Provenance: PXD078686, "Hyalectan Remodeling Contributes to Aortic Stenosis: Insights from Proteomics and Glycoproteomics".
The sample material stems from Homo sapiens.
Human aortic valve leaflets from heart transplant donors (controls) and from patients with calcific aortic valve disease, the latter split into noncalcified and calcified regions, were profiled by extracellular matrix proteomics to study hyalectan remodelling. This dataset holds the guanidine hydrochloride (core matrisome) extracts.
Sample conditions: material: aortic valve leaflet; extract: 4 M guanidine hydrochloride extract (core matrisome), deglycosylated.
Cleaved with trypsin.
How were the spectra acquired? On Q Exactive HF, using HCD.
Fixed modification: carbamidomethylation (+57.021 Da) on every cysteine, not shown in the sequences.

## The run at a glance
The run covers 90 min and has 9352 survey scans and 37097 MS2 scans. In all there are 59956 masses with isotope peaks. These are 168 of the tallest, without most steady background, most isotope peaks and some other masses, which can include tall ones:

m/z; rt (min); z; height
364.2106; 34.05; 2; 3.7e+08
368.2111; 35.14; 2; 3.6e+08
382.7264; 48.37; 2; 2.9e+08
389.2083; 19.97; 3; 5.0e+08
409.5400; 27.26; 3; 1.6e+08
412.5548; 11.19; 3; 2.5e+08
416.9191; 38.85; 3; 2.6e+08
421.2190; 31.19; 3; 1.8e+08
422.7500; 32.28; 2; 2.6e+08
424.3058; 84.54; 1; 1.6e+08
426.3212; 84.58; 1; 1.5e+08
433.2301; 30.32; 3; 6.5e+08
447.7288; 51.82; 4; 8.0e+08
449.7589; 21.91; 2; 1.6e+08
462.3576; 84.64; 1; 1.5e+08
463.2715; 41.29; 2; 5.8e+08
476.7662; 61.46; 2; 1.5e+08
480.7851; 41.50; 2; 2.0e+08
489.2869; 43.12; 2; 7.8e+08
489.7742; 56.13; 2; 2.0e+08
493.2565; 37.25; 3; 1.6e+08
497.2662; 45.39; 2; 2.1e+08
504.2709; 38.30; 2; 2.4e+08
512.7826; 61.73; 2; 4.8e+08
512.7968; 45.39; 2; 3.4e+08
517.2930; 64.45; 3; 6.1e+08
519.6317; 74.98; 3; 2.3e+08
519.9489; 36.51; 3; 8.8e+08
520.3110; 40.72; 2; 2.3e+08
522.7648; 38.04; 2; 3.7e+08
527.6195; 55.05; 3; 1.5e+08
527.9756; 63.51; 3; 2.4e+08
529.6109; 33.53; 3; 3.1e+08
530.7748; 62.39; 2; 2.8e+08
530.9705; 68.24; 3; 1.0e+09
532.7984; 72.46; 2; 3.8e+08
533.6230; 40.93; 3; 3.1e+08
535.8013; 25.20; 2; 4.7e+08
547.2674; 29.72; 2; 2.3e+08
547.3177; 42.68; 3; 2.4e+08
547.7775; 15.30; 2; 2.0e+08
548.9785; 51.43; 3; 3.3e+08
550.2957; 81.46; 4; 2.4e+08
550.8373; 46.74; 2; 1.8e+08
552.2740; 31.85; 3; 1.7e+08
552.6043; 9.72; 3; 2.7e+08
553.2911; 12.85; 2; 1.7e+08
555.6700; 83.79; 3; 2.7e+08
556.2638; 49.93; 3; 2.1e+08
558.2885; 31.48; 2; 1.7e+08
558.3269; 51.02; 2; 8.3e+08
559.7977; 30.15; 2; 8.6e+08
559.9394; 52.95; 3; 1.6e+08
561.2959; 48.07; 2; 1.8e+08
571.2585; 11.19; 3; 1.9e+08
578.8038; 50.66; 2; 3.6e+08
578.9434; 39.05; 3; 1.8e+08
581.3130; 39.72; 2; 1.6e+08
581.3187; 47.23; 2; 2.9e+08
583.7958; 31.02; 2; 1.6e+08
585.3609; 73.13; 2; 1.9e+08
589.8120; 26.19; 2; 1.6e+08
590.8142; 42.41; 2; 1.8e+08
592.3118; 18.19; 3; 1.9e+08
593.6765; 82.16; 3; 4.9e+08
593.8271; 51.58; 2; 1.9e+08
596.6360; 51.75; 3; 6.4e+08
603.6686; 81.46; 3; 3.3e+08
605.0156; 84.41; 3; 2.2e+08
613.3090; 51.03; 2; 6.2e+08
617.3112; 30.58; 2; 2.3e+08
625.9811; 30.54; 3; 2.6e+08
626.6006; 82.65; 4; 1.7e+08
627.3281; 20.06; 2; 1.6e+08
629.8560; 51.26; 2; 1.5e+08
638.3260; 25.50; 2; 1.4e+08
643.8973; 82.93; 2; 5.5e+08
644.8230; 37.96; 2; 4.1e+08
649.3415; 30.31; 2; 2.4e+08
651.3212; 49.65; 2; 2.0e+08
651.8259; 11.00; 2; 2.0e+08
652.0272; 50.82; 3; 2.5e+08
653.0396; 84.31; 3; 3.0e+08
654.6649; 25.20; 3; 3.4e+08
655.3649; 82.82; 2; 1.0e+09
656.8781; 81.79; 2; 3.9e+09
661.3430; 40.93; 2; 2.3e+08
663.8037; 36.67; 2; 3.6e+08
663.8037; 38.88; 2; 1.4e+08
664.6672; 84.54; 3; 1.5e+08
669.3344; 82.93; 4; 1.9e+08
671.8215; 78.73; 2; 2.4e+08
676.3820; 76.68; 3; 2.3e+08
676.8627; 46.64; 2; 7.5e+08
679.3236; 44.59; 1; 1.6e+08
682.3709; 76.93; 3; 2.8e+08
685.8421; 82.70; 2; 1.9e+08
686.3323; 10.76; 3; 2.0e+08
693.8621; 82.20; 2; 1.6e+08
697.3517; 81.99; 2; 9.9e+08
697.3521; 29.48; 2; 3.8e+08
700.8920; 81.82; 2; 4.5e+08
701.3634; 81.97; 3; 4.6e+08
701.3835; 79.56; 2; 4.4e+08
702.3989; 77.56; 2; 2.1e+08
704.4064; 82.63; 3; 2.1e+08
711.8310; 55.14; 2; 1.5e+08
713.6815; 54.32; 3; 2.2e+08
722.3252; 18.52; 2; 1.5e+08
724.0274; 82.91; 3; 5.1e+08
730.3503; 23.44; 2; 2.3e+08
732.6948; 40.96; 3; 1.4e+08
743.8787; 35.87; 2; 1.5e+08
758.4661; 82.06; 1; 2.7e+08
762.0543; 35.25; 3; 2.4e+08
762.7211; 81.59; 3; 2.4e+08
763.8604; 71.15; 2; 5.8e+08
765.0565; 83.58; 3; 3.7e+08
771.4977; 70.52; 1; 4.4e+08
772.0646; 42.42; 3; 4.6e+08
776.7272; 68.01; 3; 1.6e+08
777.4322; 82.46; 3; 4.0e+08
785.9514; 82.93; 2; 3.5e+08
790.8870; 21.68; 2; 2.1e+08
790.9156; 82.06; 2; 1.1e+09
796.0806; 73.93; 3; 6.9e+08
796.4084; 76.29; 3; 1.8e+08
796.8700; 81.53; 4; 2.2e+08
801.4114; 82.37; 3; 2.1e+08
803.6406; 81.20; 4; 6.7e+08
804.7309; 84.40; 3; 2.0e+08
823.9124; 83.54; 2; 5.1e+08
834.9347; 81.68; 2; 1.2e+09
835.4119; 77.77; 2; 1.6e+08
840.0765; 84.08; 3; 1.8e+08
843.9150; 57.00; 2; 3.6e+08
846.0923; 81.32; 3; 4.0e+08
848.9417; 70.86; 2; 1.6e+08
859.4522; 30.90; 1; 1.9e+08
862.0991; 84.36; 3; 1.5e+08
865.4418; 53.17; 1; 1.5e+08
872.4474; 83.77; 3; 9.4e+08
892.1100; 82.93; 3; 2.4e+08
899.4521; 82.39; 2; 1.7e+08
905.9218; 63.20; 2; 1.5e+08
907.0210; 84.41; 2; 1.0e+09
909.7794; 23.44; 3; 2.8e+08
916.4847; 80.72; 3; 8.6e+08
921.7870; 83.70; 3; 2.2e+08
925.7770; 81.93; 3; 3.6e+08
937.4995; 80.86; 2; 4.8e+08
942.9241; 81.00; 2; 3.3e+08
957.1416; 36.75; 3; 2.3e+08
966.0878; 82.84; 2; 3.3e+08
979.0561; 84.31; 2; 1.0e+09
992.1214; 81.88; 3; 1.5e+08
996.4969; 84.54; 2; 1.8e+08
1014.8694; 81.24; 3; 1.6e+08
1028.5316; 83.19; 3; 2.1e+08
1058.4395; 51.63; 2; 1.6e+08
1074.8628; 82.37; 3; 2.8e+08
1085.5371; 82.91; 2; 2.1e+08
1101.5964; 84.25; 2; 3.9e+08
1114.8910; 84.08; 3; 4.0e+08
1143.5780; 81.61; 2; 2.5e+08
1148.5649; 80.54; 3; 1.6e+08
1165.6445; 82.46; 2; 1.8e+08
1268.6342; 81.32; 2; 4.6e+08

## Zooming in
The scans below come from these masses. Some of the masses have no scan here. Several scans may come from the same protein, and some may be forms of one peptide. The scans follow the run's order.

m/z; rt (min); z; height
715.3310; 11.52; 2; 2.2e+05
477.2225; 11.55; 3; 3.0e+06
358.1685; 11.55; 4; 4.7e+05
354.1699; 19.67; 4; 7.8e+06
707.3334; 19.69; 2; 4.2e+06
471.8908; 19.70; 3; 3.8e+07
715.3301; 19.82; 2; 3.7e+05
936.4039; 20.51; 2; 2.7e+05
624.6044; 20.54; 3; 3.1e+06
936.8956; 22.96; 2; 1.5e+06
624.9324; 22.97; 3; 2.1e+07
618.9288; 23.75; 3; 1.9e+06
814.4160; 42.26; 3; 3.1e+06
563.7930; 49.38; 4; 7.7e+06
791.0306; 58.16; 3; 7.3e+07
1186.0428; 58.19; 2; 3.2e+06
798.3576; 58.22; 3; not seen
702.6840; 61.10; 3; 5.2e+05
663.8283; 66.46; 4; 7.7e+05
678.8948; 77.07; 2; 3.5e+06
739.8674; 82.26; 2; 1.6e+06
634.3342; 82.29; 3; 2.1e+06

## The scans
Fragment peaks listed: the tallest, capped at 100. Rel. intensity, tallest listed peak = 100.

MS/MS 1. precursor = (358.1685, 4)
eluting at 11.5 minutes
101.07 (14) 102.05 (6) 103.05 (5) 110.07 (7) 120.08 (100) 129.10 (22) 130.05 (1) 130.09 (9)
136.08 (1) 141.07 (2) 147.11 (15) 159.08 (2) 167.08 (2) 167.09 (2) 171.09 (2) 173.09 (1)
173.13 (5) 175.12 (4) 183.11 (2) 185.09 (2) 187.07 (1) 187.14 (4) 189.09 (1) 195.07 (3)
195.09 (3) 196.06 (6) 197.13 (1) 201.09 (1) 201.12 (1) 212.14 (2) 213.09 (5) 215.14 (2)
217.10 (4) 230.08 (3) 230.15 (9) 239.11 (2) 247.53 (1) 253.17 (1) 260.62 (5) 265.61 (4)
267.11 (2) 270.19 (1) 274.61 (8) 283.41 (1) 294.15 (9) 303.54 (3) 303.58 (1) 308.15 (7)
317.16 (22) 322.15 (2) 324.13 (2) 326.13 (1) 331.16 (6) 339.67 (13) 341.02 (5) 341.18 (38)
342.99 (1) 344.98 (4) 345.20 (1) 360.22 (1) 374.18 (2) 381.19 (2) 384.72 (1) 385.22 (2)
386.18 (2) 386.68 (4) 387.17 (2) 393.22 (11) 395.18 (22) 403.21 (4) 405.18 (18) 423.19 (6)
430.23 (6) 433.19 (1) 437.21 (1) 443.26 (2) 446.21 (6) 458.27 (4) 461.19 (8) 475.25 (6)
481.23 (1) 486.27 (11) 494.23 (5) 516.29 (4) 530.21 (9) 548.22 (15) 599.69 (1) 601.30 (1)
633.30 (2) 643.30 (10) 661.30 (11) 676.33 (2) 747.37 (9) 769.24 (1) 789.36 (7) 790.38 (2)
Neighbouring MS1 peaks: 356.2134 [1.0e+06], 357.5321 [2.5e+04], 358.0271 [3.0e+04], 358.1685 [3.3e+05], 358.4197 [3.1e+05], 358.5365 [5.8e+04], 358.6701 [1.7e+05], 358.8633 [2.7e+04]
ID: GHEHSIQFAEM(+15.99)K
Confidence in the match: 0.99
Other candidates: none close
Source protein: Tenascin (TNC, P24821)
Identified fragments: y1+ = 147.11, y2+ = 294.15, y3+ = 423.19, y4+ = 494.23, b2+ = 195.09, b3+ = 324.13, b4+ = 461.19, b5+ = 548.22, b5++ = 274.61, b6+ = 661.30, b6++ = 331.16, b7+ = 789.36, b7++ = 395.18, y1-H2O+ = 129.10, y1-NH3+ = 130.09, y2-CH4SO+ = 230.15, y3-H2O+ = 405.18, y4-CH4SO+ = 430.23, b5-H2O+ = 530.21, b5-H2O++ = 265.61, b6-H2O+ = 643.30, b6-H2O++ = 322.15, b7-H2O++ = 386.18, b7-NH3++ = 386.68, a2+ = 167.09, internal AE-CO = 173.09, internal SI-CO = 173.13, internal SI-H2O = 183.11, internal AE = 201.09, internal SI = 201.12, Imm-Q = 101.07, Imm-E = 102.05, Imm-H = 110.07, Imm-F = 120.08

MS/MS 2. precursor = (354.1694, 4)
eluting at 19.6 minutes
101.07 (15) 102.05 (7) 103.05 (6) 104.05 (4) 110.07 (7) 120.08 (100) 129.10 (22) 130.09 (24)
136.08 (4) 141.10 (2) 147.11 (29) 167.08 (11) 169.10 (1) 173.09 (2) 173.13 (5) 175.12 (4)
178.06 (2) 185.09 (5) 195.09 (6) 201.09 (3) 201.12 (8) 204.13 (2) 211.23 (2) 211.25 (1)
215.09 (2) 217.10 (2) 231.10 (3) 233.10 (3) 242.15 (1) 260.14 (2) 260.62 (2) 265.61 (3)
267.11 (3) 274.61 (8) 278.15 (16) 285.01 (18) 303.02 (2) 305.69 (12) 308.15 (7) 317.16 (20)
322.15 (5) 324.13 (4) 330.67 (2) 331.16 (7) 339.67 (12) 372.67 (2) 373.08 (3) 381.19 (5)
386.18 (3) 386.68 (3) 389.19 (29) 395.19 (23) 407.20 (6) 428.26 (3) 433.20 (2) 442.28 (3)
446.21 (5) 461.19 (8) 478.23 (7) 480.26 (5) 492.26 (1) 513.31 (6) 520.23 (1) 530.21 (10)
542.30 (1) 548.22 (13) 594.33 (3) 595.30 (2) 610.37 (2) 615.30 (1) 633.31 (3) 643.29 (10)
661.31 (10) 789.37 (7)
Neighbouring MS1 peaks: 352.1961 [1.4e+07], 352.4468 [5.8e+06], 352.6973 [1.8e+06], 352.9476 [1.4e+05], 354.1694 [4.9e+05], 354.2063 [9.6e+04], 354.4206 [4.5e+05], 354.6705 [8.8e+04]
Against scan 1, the neutral mass is about 16.00 Da lighter. Recurring here: scan 1's b4+, b5+, b5++, b6+, b6++, b7+, b7++ and y1+. Moved by the same mass: that scan's y2+ to 278.15, y3+ to 407.20, y4+ to 478.23.
ID: GHEHSIQFAEMK
Confidence in the match: 0.99
Other candidates: none close
Source protein: Tenascin (TNC, P24821)
Identified fragments: y1+ = 147.11, y2+ = 278.15, y3+ = 407.20, y4+ = 478.23, b2+ = 195.09, b3+ = 324.13, b4+ = 461.19, b4++ = 231.10, b5+ = 548.22, b5++ = 274.61, b6+ = 661.31, b6++ = 331.16, b7+ = 789.37, b7++ = 395.19, y1-H2O+ = 129.10, y1-NH3+ = 130.09, y2-H2O+ = 260.14, y3-H2O+ = 389.19, b5-H2O+ = 530.21, b5-H2O++ = 265.61, b6-H2O+ = 643.29, b6-H2O++ = 322.15, b7-H2O++ = 386.18, b7-NH3++ = 386.68, a4+ = 433.20, a5+ = 520.23, a6+ = 633.31, internal AE-CO = 173.09, internal SI-CO = 173.13, internal AE = 201.09, internal SI = 201.12, internal IQ = 242.15, internal HE = 267.11, Imm-Q = 101.07, Imm-E = 102.05, Imm-M = 104.05, Imm-H = 110.07, Imm-F = 120.08

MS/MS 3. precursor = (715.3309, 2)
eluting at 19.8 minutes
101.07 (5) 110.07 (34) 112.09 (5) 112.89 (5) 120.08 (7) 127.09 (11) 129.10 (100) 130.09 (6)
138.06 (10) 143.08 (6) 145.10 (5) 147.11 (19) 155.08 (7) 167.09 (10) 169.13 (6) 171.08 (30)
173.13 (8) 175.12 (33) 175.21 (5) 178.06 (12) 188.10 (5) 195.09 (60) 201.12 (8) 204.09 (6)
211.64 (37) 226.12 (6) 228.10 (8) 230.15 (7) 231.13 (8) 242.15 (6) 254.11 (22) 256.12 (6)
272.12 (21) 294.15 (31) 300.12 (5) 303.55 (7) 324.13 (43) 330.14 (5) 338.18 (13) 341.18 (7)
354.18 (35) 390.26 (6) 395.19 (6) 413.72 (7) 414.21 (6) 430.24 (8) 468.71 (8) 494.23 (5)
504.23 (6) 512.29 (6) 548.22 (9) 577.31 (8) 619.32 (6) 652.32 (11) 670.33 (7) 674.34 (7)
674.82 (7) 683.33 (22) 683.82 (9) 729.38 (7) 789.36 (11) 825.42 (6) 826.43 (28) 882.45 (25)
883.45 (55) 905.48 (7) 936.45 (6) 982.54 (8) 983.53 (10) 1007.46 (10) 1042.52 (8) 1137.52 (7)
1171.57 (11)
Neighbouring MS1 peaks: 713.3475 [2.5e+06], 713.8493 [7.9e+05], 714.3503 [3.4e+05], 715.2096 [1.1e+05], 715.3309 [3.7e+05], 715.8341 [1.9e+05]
The same neutral mass as scan 1, at another charge, but 8 min later. The peaks in common include scan 1's b2+, b3+, b5+, b7+, b7++, y1+, y2+ and y4+.
ID: GHEHSIQFAEM(+15.99)K
Confidence in the match: 0.99
Other candidates: none close
Source protein: Tenascin (TNC, P24821)
Identified fragments: y1+ = 147.11, y2+ = 294.15, y4+ = 494.23, y7+ = 882.45, b2+ = 195.09, b3+ = 324.13, b5+ = 548.22, b7+ = 789.36, b7++ = 395.19, b8+ = 936.45, b8++ = 468.71, b9+ = 1007.46, b9++ = 504.23, y1-H2O+ = 129.10, y1-NH3+ = 130.09, y2-CH4SO+ = 230.15, y8-CH4SO+ = 905.48, y10-CH4SO+ = 1171.57, a2+ = 167.09, precursor-CH4SO++ = 683.33, internal HSI = 338.18, Imm-Q = 101.07, Imm-H = 110.07, Imm-F = 120.08

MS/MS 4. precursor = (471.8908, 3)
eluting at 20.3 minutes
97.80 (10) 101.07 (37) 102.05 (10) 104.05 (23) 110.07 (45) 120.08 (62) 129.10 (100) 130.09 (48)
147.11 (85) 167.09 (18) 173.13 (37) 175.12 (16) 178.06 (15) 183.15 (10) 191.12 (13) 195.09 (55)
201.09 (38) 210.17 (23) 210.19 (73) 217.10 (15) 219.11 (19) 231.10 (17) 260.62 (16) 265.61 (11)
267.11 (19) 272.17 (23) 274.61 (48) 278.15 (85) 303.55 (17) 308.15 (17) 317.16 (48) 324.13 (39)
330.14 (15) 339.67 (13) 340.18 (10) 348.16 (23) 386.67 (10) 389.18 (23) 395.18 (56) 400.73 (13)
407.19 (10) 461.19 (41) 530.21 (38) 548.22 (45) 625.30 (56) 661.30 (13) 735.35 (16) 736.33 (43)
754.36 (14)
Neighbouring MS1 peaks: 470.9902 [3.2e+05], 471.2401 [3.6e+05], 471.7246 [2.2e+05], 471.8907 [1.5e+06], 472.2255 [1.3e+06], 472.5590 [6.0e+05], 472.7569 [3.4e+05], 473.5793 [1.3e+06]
The same neutral mass as scan 2, in a different charge state. The peaks in common include scan 2's b4++, b5+, b5++, b6+, b7++, y1+, y2+ and y3+.
ID: GHEHSIQFAEMK
Confidence in the match: 0.99
Other candidates: none close
Source protein: Tenascin (TNC, P24821)
Identified fragments: y1+ = 147.11, y2+ = 278.15, y3+ = 407.19, y5+ = 625.30, b2+ = 195.09, b3+ = 324.13, b4+ = 461.19, b4++ = 231.10, b5+ = 548.22, b5++ = 274.61, b6+ = 661.30, b7++ = 395.18, y1-H2O+ = 129.10, y1-NH3+ = 130.09, y3-H2O+ = 389.18, y6-H2O+ = 735.35, y6-NH3+ = 736.33, b5-H2O+ = 530.21, b5-H2O++ = 265.61, b7-NH3++ = 386.67, a2+ = 167.09, internal FA-CO = 191.12, internal AE = 201.09, internal FA = 219.11, internal HE = 267.11, internal FAE-H2O = 330.14, internal FAE = 348.16, Imm-Q = 101.07, Imm-E = 102.05, Imm-M = 104.05, Imm-H = 110.07, Imm-F = 120.08

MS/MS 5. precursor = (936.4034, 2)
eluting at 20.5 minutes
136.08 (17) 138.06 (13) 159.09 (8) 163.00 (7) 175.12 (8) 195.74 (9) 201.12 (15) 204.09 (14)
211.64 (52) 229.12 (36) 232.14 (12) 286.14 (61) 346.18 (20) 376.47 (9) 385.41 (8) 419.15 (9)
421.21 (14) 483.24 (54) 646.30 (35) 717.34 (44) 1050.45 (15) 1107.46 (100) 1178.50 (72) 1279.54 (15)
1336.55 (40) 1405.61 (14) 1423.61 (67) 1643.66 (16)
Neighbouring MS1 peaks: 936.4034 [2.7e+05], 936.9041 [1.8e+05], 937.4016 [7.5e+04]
ID: VEGYSGTAGDSMAYHNGR
Confidence in the match: 0.99
Other candidates: none close
Source protein: Tenascin (TNC, P24821)
Identified fragments: y1+ = 175.12, y2+ = 232.14, y3+ = 346.18, y4+ = 483.24, y5+ = 646.30, y6+ = 717.34, y9+ = 1050.45, y10+ = 1107.46, y11+ = 1178.50, y12+ = 1279.54, y13+ = 1336.55, y14+ = 1423.61, y16+ = 1643.66, b2+ = 229.12, b3+ = 286.14, y14-H2O+ = 1405.61, a2+ = 201.12, Imm-Y = 136.08

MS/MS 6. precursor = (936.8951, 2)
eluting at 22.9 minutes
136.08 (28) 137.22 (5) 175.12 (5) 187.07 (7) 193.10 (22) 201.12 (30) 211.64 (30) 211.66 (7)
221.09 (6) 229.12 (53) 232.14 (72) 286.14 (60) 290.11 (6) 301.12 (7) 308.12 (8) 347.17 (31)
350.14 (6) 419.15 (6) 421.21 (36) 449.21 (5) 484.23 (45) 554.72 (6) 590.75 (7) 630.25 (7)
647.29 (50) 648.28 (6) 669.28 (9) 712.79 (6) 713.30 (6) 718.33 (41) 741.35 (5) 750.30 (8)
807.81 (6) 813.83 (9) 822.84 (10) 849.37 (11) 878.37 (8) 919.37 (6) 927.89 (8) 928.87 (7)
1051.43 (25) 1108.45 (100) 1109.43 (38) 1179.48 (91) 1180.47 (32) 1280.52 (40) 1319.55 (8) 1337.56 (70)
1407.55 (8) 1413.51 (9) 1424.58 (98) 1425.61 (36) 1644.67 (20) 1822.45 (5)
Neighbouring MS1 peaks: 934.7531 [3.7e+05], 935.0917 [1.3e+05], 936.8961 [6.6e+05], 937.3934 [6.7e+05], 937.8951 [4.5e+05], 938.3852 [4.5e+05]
Against scan 5, the neutral mass is about 0.98 Da heavier. The peaks in common include that scan's b2+, b3+, y1+ and y2+. Shifted by that mass: that scan's y3+ to 347.17, y4+ to 484.23, y5+ to 647.29, y6+ to 718.33, y9+ to 1051.43.
ID: VEGYSGTAGDSMAYHN(+0.98)GR
Confidence in the match: 0.99
Other candidates: none close
Source protein: Tenascin (TNC, P24821)
Identified fragments: y1+ = 175.12, y2+ = 232.14, y3+ = 347.17, y4+ = 484.23, y5+ = 647.29, y6+ = 718.33, y7+ = 849.37, y9+ = 1051.43, y10+ = 1108.45, y10++ = 554.72, y11+ = 1179.48, y12+ = 1280.52, y13+ = 1337.56, y13++ = 669.28, y14+ = 1424.58, y14++ = 712.79, y16+ = 1644.67, y16++ = 822.84, b2+ = 229.12, b3+ = 286.14, b4+ = 449.21, y13-H2O+ = 1319.55, y14-NH3+ = 1407.55, y16-H2O++ = 813.83, b10-H2O+ = 919.37, a2+ = 201.12, a4+ = 421.21, precursor-H2O++ = 927.89, internal EG = 187.07, internal GY-CO = 193.10, internal GY = 221.09, internal SMA = 290.11, internal GYS = 308.12, internal EGY = 350.14, Imm-Y = 136.08

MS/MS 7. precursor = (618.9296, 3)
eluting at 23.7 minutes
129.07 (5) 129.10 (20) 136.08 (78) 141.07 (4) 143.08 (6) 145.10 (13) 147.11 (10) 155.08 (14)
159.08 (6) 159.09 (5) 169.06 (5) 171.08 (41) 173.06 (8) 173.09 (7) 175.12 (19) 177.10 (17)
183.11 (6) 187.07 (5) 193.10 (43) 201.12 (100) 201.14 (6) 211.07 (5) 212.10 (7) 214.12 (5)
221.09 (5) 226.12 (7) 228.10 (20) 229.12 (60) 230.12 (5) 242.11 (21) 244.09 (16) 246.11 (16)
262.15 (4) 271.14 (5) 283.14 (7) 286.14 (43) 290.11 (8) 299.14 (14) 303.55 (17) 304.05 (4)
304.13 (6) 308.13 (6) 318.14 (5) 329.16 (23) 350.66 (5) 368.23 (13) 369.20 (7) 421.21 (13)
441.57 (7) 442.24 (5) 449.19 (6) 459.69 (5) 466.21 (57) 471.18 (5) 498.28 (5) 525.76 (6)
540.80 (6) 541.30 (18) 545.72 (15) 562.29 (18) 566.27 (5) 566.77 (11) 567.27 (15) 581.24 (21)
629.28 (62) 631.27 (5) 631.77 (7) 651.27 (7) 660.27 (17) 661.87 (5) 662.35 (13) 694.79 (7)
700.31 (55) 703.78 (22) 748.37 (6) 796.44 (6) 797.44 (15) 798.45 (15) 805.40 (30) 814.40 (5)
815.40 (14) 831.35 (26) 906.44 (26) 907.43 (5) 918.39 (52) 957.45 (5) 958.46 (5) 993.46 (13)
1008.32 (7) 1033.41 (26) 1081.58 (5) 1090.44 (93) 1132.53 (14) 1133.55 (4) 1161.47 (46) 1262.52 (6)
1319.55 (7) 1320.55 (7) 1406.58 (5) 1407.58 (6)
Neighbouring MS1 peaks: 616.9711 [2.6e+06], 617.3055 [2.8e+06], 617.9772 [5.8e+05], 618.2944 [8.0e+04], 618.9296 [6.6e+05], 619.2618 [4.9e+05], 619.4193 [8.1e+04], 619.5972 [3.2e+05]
Against scan 5, this peptide measures about 17.03 Da lighter. Recurring here: that scan's b2+, b3+ and y1+. Shifted by that mass: scan 5's y3+ to 329.16, y4+ to 466.21, y5+ to 629.28, y6+ to 700.31, y9+ to 1033.41.
ID: VEGYSGTAGDSMAYHN(-17.03)GR
Confidence in the match: 0.75
Other candidates: none close
Source protein: Tenascin (TNC, P24821), if the peptide is right
Identified fragments: y1+ = 175.12, y3+ = 329.16, y4+ = 466.21, y5+ = 629.28, y6+ = 700.31, y6++ = 350.66, y7+ = 831.35, y8+ = 918.39, y8++ = 459.69, y9+ = 1033.41, y10+ = 1090.44, y10++ = 545.72, y11+ = 1161.47, y11++ = 581.24, y12+ = 1262.52, y12++ = 631.77, y13+ = 1319.55, y13++ = 660.27, y14+ = 1406.58, y14++ = 703.78, b2+ = 229.12, b3+ = 286.14, y4-NH3+ = 449.19, y13-H2O++ = 651.27, y14-H2O++ = 694.79, a2+ = 201.12, internal AG = 129.07, internal GT-H2O = 141.07, internal TA-CO = 145.10, internal TA-H2O = 155.08, internal GT = 159.08, internal EG-H2O = 169.06, internal GD = 173.06, internal TA = 173.09, internal EG = 187.07, internal GY-CO = 193.10, internal GY = 221.09, internal SGT-H2O = 228.10, internal AGD = 244.09, internal SGT = 246.11, internal SMA = 290.11, internal GYS = 308.13, Imm-Y = 136.08, y13+ isotope = 1320.55, y14+ isotope = 1407.58

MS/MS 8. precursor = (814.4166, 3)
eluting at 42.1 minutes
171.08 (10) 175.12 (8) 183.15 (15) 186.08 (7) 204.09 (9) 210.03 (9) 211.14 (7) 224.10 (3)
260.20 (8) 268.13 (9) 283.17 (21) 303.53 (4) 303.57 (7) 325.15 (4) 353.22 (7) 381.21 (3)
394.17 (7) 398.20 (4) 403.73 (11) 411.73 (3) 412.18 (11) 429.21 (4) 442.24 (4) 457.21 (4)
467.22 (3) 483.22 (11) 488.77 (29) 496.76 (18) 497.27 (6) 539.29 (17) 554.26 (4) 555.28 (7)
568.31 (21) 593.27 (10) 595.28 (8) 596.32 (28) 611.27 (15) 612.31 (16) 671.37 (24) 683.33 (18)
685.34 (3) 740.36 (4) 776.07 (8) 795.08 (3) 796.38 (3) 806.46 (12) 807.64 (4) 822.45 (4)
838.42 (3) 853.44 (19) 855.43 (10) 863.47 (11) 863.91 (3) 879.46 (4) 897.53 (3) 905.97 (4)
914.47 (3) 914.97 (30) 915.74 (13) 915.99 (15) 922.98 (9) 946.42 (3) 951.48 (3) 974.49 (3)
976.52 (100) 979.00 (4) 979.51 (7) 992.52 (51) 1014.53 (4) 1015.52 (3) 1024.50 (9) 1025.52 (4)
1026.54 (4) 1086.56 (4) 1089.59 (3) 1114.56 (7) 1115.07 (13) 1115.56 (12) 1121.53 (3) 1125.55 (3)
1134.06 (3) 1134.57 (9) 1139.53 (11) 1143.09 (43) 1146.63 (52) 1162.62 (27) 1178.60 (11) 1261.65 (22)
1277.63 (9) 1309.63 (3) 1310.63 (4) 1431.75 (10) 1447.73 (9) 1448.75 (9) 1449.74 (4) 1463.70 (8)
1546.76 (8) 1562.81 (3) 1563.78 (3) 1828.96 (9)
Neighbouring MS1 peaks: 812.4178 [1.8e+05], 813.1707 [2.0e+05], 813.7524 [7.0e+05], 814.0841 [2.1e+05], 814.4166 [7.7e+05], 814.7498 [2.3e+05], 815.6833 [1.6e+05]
ID: no confident match

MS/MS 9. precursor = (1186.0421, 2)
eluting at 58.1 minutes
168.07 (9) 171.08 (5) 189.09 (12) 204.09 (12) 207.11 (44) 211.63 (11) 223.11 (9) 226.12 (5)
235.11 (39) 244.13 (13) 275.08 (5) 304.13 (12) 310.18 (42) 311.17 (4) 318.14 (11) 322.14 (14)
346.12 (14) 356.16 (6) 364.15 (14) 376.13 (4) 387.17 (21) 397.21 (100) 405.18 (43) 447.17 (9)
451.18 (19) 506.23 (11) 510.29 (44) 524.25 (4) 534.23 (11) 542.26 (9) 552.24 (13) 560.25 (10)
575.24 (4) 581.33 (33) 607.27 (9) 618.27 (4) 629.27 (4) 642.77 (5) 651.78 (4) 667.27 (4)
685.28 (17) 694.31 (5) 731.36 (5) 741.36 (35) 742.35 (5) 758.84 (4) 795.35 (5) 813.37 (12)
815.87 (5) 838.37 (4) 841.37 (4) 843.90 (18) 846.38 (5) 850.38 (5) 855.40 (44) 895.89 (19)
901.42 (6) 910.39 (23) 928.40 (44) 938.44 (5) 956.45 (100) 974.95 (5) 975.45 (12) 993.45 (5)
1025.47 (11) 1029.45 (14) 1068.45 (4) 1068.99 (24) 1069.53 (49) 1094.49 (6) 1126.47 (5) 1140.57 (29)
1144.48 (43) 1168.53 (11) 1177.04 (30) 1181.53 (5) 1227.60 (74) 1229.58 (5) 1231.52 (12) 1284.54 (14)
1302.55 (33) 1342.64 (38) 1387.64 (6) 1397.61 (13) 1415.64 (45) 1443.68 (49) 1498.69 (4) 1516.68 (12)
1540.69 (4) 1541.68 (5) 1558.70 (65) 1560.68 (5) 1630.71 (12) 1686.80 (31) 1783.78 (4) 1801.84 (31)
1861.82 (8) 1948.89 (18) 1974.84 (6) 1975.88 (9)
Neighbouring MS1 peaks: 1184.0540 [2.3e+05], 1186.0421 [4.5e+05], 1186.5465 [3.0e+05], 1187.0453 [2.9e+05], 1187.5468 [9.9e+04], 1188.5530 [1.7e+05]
ID: SFSTFDKDTDSAITNCALSYK
Confidence in the match: 0.99
Other candidates: none close
Source protein: Tenascin (TNC, P24821)
Identified fragments: y2+ = 310.18, y3+ = 397.21, y4+ = 510.29, y5+ = 581.33, y6+ = 741.36, y7+ = 855.40, y8+ = 956.45, y9+ = 1069.53, y10+ = 1140.57, y11+ = 1227.60, y12+ = 1342.64, y13+ = 1443.68, y14+ = 1558.70, y15+ = 1686.80, y15++ = 843.90, y16+ = 1801.84, y16++ = 901.42, y17+ = 1948.89, y17++ = 974.95, y18++ = 1025.47, y19++ = 1068.99, b2+ = 235.11, b3+ = 322.14, b6+ = 685.28, b7+ = 813.37, b8+ = 928.40, b9+ = 1029.45, b10+ = 1144.48, b11+ = 1231.52, b12+ = 1302.55, b12++ = 651.78, b13+ = 1415.64, b14+ = 1516.68, b14++ = 758.84, b15+ = 1630.71, b15++ = 815.87, b16++ = 895.89, y7-NH3+ = 838.37, y8-H2O+ = 938.44, y14-H2O+ = 1540.69, y14-NH3+ = 1541.68, b3-H2O+ = 304.13, b4-H2O+ = 405.18, b5-H2O+ = 552.24, b6-H2O+ = 667.27, b8-H2O+ = 910.39, b10-H2O+ = 1126.47, b12-H2O+ = 1284.54, b12-H2O++ = 642.77, b13-H2O+ = 1397.61, a2+ = 207.11, a13+ = 1387.64, precursor-H2O++ = 1177.04, internal ST-H2O = 171.08, internal ST = 189.09, internal DK = 244.13, internal NC = 275.08, internal NCA = 346.12, internal TFD = 364.15, internal TNC = 376.13, internal TNCA = 447.17, internal STFD = 451.18, internal FDKD = 506.23, y17++ isotope = 975.45

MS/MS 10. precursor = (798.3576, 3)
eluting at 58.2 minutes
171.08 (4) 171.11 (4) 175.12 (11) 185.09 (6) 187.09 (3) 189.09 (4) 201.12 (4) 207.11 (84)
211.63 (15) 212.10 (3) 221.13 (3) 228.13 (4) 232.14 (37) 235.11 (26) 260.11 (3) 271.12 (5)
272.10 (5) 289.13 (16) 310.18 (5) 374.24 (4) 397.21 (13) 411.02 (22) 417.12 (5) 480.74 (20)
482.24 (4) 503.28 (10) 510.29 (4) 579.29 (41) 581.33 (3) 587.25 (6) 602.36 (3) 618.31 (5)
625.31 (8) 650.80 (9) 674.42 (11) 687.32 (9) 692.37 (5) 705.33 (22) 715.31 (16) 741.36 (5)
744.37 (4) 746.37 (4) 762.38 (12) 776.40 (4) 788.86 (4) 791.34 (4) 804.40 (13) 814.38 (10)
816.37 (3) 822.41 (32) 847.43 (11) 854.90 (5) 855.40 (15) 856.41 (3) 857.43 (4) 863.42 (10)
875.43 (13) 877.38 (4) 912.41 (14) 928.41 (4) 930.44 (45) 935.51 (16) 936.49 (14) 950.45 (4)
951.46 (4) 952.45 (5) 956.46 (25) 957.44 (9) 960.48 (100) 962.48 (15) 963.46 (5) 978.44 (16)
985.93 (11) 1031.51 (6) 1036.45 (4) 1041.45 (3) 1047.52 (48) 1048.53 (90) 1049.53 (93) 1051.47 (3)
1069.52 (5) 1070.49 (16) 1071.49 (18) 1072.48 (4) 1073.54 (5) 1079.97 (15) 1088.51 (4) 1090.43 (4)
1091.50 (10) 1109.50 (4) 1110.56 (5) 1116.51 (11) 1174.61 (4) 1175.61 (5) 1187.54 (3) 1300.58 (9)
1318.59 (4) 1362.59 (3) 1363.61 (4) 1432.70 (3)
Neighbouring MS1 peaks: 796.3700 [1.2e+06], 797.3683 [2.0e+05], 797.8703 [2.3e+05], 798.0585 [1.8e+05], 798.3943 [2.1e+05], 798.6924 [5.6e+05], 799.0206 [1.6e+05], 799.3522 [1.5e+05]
Against scan 9, this peptide measures about 21.98 Da heavier. Recurring here: that scan's y2+, y3+, y4+, y5+, y6+, y7+, y8+ and y9+. Shifted by that mass, divided by the ion's charge: that scan's y15++ to 854.90, y16++ to 912.41, y17++ to 985.93, y18++ to 1036.45, y19++ to 1079.97.
ID: SFSTFDKDTDSAITNCALSYK + a sodium ion in place of a proton (+21.982 Da) (site open)
Confidence in the match: 0.90
Other candidates: none close
Source protein: Tenascin (TNC, P24821)
Identified fragments: y2+ = 310.18, y3+ = 397.21, y4+ = 510.29, y5+ = 581.33, y6+ = 741.36, y7+ = 855.40, y8+ = 956.46, y9+ = 1069.52, y15++ = 854.90, y16++ = 912.41, y17++ = 985.93, y18++ = 1036.45, y19++ = 1079.97, b2+ = 235.11, b8+ = 928.41, y19-NH3++ = 1071.49, a2+ = 207.11

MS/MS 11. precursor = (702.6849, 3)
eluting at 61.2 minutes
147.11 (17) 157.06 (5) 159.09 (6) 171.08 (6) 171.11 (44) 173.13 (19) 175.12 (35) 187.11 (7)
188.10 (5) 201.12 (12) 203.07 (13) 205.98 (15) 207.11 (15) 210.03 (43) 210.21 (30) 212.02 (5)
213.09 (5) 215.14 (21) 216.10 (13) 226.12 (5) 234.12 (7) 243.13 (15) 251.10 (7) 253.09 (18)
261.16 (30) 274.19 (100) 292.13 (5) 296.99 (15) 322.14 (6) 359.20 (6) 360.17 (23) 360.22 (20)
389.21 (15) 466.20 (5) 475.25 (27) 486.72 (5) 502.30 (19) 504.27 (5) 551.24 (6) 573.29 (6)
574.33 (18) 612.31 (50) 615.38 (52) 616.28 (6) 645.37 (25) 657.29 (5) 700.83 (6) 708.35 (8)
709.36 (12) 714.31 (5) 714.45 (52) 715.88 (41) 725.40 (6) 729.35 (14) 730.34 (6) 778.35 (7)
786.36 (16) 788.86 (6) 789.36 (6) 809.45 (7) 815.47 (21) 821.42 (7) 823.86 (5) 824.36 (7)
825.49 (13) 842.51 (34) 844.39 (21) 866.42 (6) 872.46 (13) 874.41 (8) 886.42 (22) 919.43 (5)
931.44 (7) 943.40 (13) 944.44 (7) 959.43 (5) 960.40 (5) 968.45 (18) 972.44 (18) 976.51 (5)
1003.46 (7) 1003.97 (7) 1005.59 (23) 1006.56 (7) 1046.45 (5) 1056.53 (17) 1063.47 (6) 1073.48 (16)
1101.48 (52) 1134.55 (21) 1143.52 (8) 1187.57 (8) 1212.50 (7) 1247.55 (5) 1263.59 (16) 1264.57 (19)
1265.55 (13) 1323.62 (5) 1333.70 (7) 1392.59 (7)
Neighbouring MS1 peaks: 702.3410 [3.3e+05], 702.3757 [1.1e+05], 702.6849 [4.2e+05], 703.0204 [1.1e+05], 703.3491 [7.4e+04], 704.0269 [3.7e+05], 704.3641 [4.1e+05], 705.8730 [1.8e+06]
ID: SDLERQN(+0.98)QEYQVLLDVR
Confidence in the match: 0.80
Other candidates: SDLERQ(+0.98)NQEYQVLLDVR (0.15)
Identified fragments, assuming the first: y1+ = 175.12, y2+ = 274.19, y3+ = 389.21, y4+ = 502.30, y5+ = 615.38, y6+ = 714.45, y7+ = 842.51, b2+ = 203.07, b6+ = 729.35, b7+ = 844.39, b8+ = 972.44, b8++ = 486.72, b9+ = 1101.48, b9++ = 551.24, y7-NH3+ = 825.49, a8+ = 944.44

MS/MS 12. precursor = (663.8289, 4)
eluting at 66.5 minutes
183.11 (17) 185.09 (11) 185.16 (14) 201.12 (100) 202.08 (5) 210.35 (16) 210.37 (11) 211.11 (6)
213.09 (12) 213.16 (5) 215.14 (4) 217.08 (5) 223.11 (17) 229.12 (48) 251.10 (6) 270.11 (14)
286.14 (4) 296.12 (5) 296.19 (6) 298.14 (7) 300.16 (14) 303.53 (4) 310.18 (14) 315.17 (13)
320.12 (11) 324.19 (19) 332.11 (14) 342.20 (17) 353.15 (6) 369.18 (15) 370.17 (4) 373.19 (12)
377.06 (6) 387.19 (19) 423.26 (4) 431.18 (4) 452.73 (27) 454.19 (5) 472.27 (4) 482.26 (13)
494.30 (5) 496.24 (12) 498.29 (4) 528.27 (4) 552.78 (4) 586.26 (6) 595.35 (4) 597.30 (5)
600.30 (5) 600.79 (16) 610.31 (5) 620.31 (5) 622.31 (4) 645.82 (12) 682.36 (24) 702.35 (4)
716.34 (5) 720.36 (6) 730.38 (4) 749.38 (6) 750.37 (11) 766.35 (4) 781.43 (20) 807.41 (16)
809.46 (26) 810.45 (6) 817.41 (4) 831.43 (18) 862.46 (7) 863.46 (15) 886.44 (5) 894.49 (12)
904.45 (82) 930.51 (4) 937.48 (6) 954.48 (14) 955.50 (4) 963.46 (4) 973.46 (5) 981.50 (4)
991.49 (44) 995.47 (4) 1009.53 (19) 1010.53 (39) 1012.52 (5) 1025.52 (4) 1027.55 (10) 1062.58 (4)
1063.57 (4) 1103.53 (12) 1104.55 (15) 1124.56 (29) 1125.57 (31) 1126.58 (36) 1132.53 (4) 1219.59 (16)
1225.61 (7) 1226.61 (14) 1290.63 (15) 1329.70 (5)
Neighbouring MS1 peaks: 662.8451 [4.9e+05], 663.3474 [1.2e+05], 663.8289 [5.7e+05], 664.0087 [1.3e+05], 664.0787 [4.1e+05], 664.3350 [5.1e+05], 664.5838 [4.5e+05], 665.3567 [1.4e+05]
ID: EVIVGPDTTSYSLADLSPSTHYTAK
Confidence in the match: 0.99
Other candidates: none close
Source protein: Tenascin (TNC, P24821)
Identified fragments: y4+ = 482.26, y6+ = 720.36, y7+ = 807.41, y8+ = 904.45, y8++ = 452.73, y9+ = 991.49, y9++ = 496.24, y10+ = 1104.55, y10++ = 552.78, y11+ = 1219.59, y11++ = 610.31, y12+ = 1290.63, y12++ = 645.82, y13++ = 702.35, b2+ = 229.12, b3+ = 342.20, b5+ = 498.29, b6+ = 595.35, y8-H2O+ = 886.44, y9-H2O+ = 973.46, y18-NH3++ = 963.46, b2-H2O+ = 211.11, b3-H2O+ = 324.19, b4-H2O+ = 423.26, b10-H2O+ = 981.50, a2+ = 201.12, internal GPD = 270.11, internal PST = 286.14, internal LAD = 300.16, internal VGPD = 369.18, internal SLAD = 387.19, internal PSTHY = 586.26

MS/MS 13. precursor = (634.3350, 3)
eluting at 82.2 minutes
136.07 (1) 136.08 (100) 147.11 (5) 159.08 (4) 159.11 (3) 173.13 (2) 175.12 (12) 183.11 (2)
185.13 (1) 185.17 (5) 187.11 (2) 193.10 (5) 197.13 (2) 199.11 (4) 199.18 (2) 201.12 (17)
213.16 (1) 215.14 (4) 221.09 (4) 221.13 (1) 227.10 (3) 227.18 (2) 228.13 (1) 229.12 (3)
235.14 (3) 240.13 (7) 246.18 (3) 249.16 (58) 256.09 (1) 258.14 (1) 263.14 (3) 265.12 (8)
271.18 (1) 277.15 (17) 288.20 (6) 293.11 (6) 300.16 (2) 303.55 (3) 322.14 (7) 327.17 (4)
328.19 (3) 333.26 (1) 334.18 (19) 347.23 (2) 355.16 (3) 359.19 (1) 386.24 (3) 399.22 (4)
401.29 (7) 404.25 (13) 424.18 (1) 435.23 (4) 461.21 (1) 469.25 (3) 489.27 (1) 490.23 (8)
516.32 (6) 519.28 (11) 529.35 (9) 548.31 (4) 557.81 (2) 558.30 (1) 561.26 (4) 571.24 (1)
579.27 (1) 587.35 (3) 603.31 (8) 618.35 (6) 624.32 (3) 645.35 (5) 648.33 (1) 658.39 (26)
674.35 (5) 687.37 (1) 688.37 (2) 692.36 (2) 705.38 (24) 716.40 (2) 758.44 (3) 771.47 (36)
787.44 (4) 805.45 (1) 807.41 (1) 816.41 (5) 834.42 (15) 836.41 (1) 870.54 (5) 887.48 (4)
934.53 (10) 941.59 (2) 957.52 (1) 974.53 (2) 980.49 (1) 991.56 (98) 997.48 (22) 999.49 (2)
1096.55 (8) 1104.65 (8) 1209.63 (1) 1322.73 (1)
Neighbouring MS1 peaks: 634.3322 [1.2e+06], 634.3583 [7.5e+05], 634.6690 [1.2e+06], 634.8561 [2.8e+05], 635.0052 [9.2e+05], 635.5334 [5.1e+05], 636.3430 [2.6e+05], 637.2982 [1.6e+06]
ID: ASVTGYLLVYESVDGTVK
Confidence in the match: 0.99
Other candidates: none close
Source protein: Tenascin (TNC, P24821)
Identified fragments: y1+ = 147.11, y2+ = 246.18, y3+ = 347.23, y4+ = 404.25, y5+ = 519.28, y6+ = 618.35, y7+ = 705.38, y8+ = 834.42, y9+ = 997.48, y10+ = 1096.55, y11+ = 1209.63, y12+ = 1322.73, b2+ = 159.08, b3+ = 258.14, b4+ = 359.19, b6+ = 579.27, b7+ = 692.36, b8+ = 805.45, y4-H2O+ = 386.24, y7-H2O+ = 687.37, y8-H2O+ = 816.41, b3-H2O+ = 240.13, b6-H2O+ = 561.26, b7-H2O+ = 674.35, b8-H2O+ = 787.44, internal TGY = 322.14, internal GYL = 334.18, internal TGYL = 435.23, Imm-Y = 136.08

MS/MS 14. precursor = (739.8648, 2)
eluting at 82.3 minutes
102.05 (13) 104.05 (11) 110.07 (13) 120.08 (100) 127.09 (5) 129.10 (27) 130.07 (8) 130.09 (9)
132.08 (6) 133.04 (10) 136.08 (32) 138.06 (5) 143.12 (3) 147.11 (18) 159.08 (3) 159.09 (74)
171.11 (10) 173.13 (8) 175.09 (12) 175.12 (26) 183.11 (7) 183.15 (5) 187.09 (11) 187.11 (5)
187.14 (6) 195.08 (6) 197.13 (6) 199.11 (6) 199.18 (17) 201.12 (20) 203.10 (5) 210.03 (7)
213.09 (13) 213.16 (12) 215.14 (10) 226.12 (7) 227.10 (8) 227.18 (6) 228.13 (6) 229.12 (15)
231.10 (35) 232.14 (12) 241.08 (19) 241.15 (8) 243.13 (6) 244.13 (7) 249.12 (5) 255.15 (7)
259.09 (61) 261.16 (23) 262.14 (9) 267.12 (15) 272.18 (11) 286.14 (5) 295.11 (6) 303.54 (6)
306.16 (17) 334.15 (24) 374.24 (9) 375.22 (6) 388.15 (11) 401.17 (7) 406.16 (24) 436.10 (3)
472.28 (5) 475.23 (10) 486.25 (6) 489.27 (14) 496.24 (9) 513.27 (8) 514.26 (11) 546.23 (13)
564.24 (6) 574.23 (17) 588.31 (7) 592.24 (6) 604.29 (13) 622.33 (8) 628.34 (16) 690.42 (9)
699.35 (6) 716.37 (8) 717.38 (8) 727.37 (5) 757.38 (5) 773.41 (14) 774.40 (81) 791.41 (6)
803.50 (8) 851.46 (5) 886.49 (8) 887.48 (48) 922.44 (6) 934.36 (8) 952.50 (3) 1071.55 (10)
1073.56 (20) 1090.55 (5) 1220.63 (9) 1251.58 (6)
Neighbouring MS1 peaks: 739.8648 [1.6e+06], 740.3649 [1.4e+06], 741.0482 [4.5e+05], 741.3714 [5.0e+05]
ID: EEFWLGLDN(+0.98)LNK
Confidence in the match: 0.55
Other candidates: EEFWLGLDNLN(+0.98)K (0.45)
Source protein: Tenascin (TNC, P24821)
Identified fragments, assuming the first: y1+ = 147.11, y2+ = 261.16, y3+ = 374.24, y4+ = 489.27, y5+ = 604.29, y6+ = 717.38, y7+ = 774.40, y8+ = 887.48, y9+ = 1073.56, y10+ = 1220.63, b2+ = 259.09, b3+ = 406.16, b4+ = 592.24, y1-H2O+ = 129.10, y1-NH3+ = 130.09, y2-NH3+ = 244.13, y7-NH3+ = 757.38, b2-H2O+ = 241.08, b3-H2O+ = 388.15, b4-H2O+ = 574.23, a1+ = 102.05, a2+ = 231.10, a4+ = 564.24, internal LG-CO = 143.12, internal LG = 171.11, internal LD-CO = 201.12, internal LN = 228.13, internal LD = 229.12, internal GLD = 286.14, internal FW-CO = 306.16, internal FW = 334.15, internal GLDN(+0.98) = 401.17, Imm-F = 120.08, Imm-W = 159.09

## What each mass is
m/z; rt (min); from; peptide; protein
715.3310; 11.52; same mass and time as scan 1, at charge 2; GHEHSIQFAEM(+15.99)K; TNC
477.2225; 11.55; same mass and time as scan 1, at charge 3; GHEHSIQFAEM(+15.99)K; TNC
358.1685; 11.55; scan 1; GHEHSIQFAEM(+15.99)K; TNC
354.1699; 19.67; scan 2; GHEHSIQFAEMK; TNC
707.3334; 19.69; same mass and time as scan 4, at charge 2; GHEHSIQFAEMK; TNC
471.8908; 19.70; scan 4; GHEHSIQFAEMK; TNC
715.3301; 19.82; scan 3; GHEHSIQFAEM(+15.99)K; TNC
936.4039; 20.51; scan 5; VEGYSGTAGDSMAYHNGR; TNC
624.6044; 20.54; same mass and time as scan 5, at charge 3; VEGYSGTAGDSMAYHNGR; TNC
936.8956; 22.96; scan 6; VEGYSGTAGDSMAYHN(+0.98)GR; TNC
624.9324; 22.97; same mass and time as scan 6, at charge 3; VEGYSGTAGDSMAYHN(+0.98)GR; TNC
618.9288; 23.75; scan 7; VEGYSGTAGDSMAYHN(-17.03)GR (uncertain); TNC, if the peptide is right
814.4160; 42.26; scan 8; no label; -
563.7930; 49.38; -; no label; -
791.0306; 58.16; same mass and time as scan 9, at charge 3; SFSTFDKDTDSAITNCALSYK; TNC
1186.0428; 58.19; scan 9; SFSTFDKDTDSAITNCALSYK; TNC
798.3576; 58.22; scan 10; SFSTFDKDTDSAITNCALSYK with a sodium ion in place of a proton (+21.982 Da); the site is not settled; TNC
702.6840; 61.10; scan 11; SDLERQN(+0.98)QEYQVLLDVR (site uncertain); -
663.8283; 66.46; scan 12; EVIVGPDTTSYSLADLSPSTHYTAK; TNC
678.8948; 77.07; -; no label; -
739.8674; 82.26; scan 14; EEFWLGLDN(+0.98)LNK (site uncertain); TNC
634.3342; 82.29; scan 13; ASVTGYLLVYESVDGTVK; TNC

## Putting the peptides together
- Scans 1, 2, 3, 4, 5, 6, 9, 10, 12, 13 and 14: 6 peptides of Tenascin (TNC, P24821). These scans cover residues 1912-1954, 2052-2063, 2103-2141 and 2174-2185 of its 2201 residues. Scan 7 may belong here too.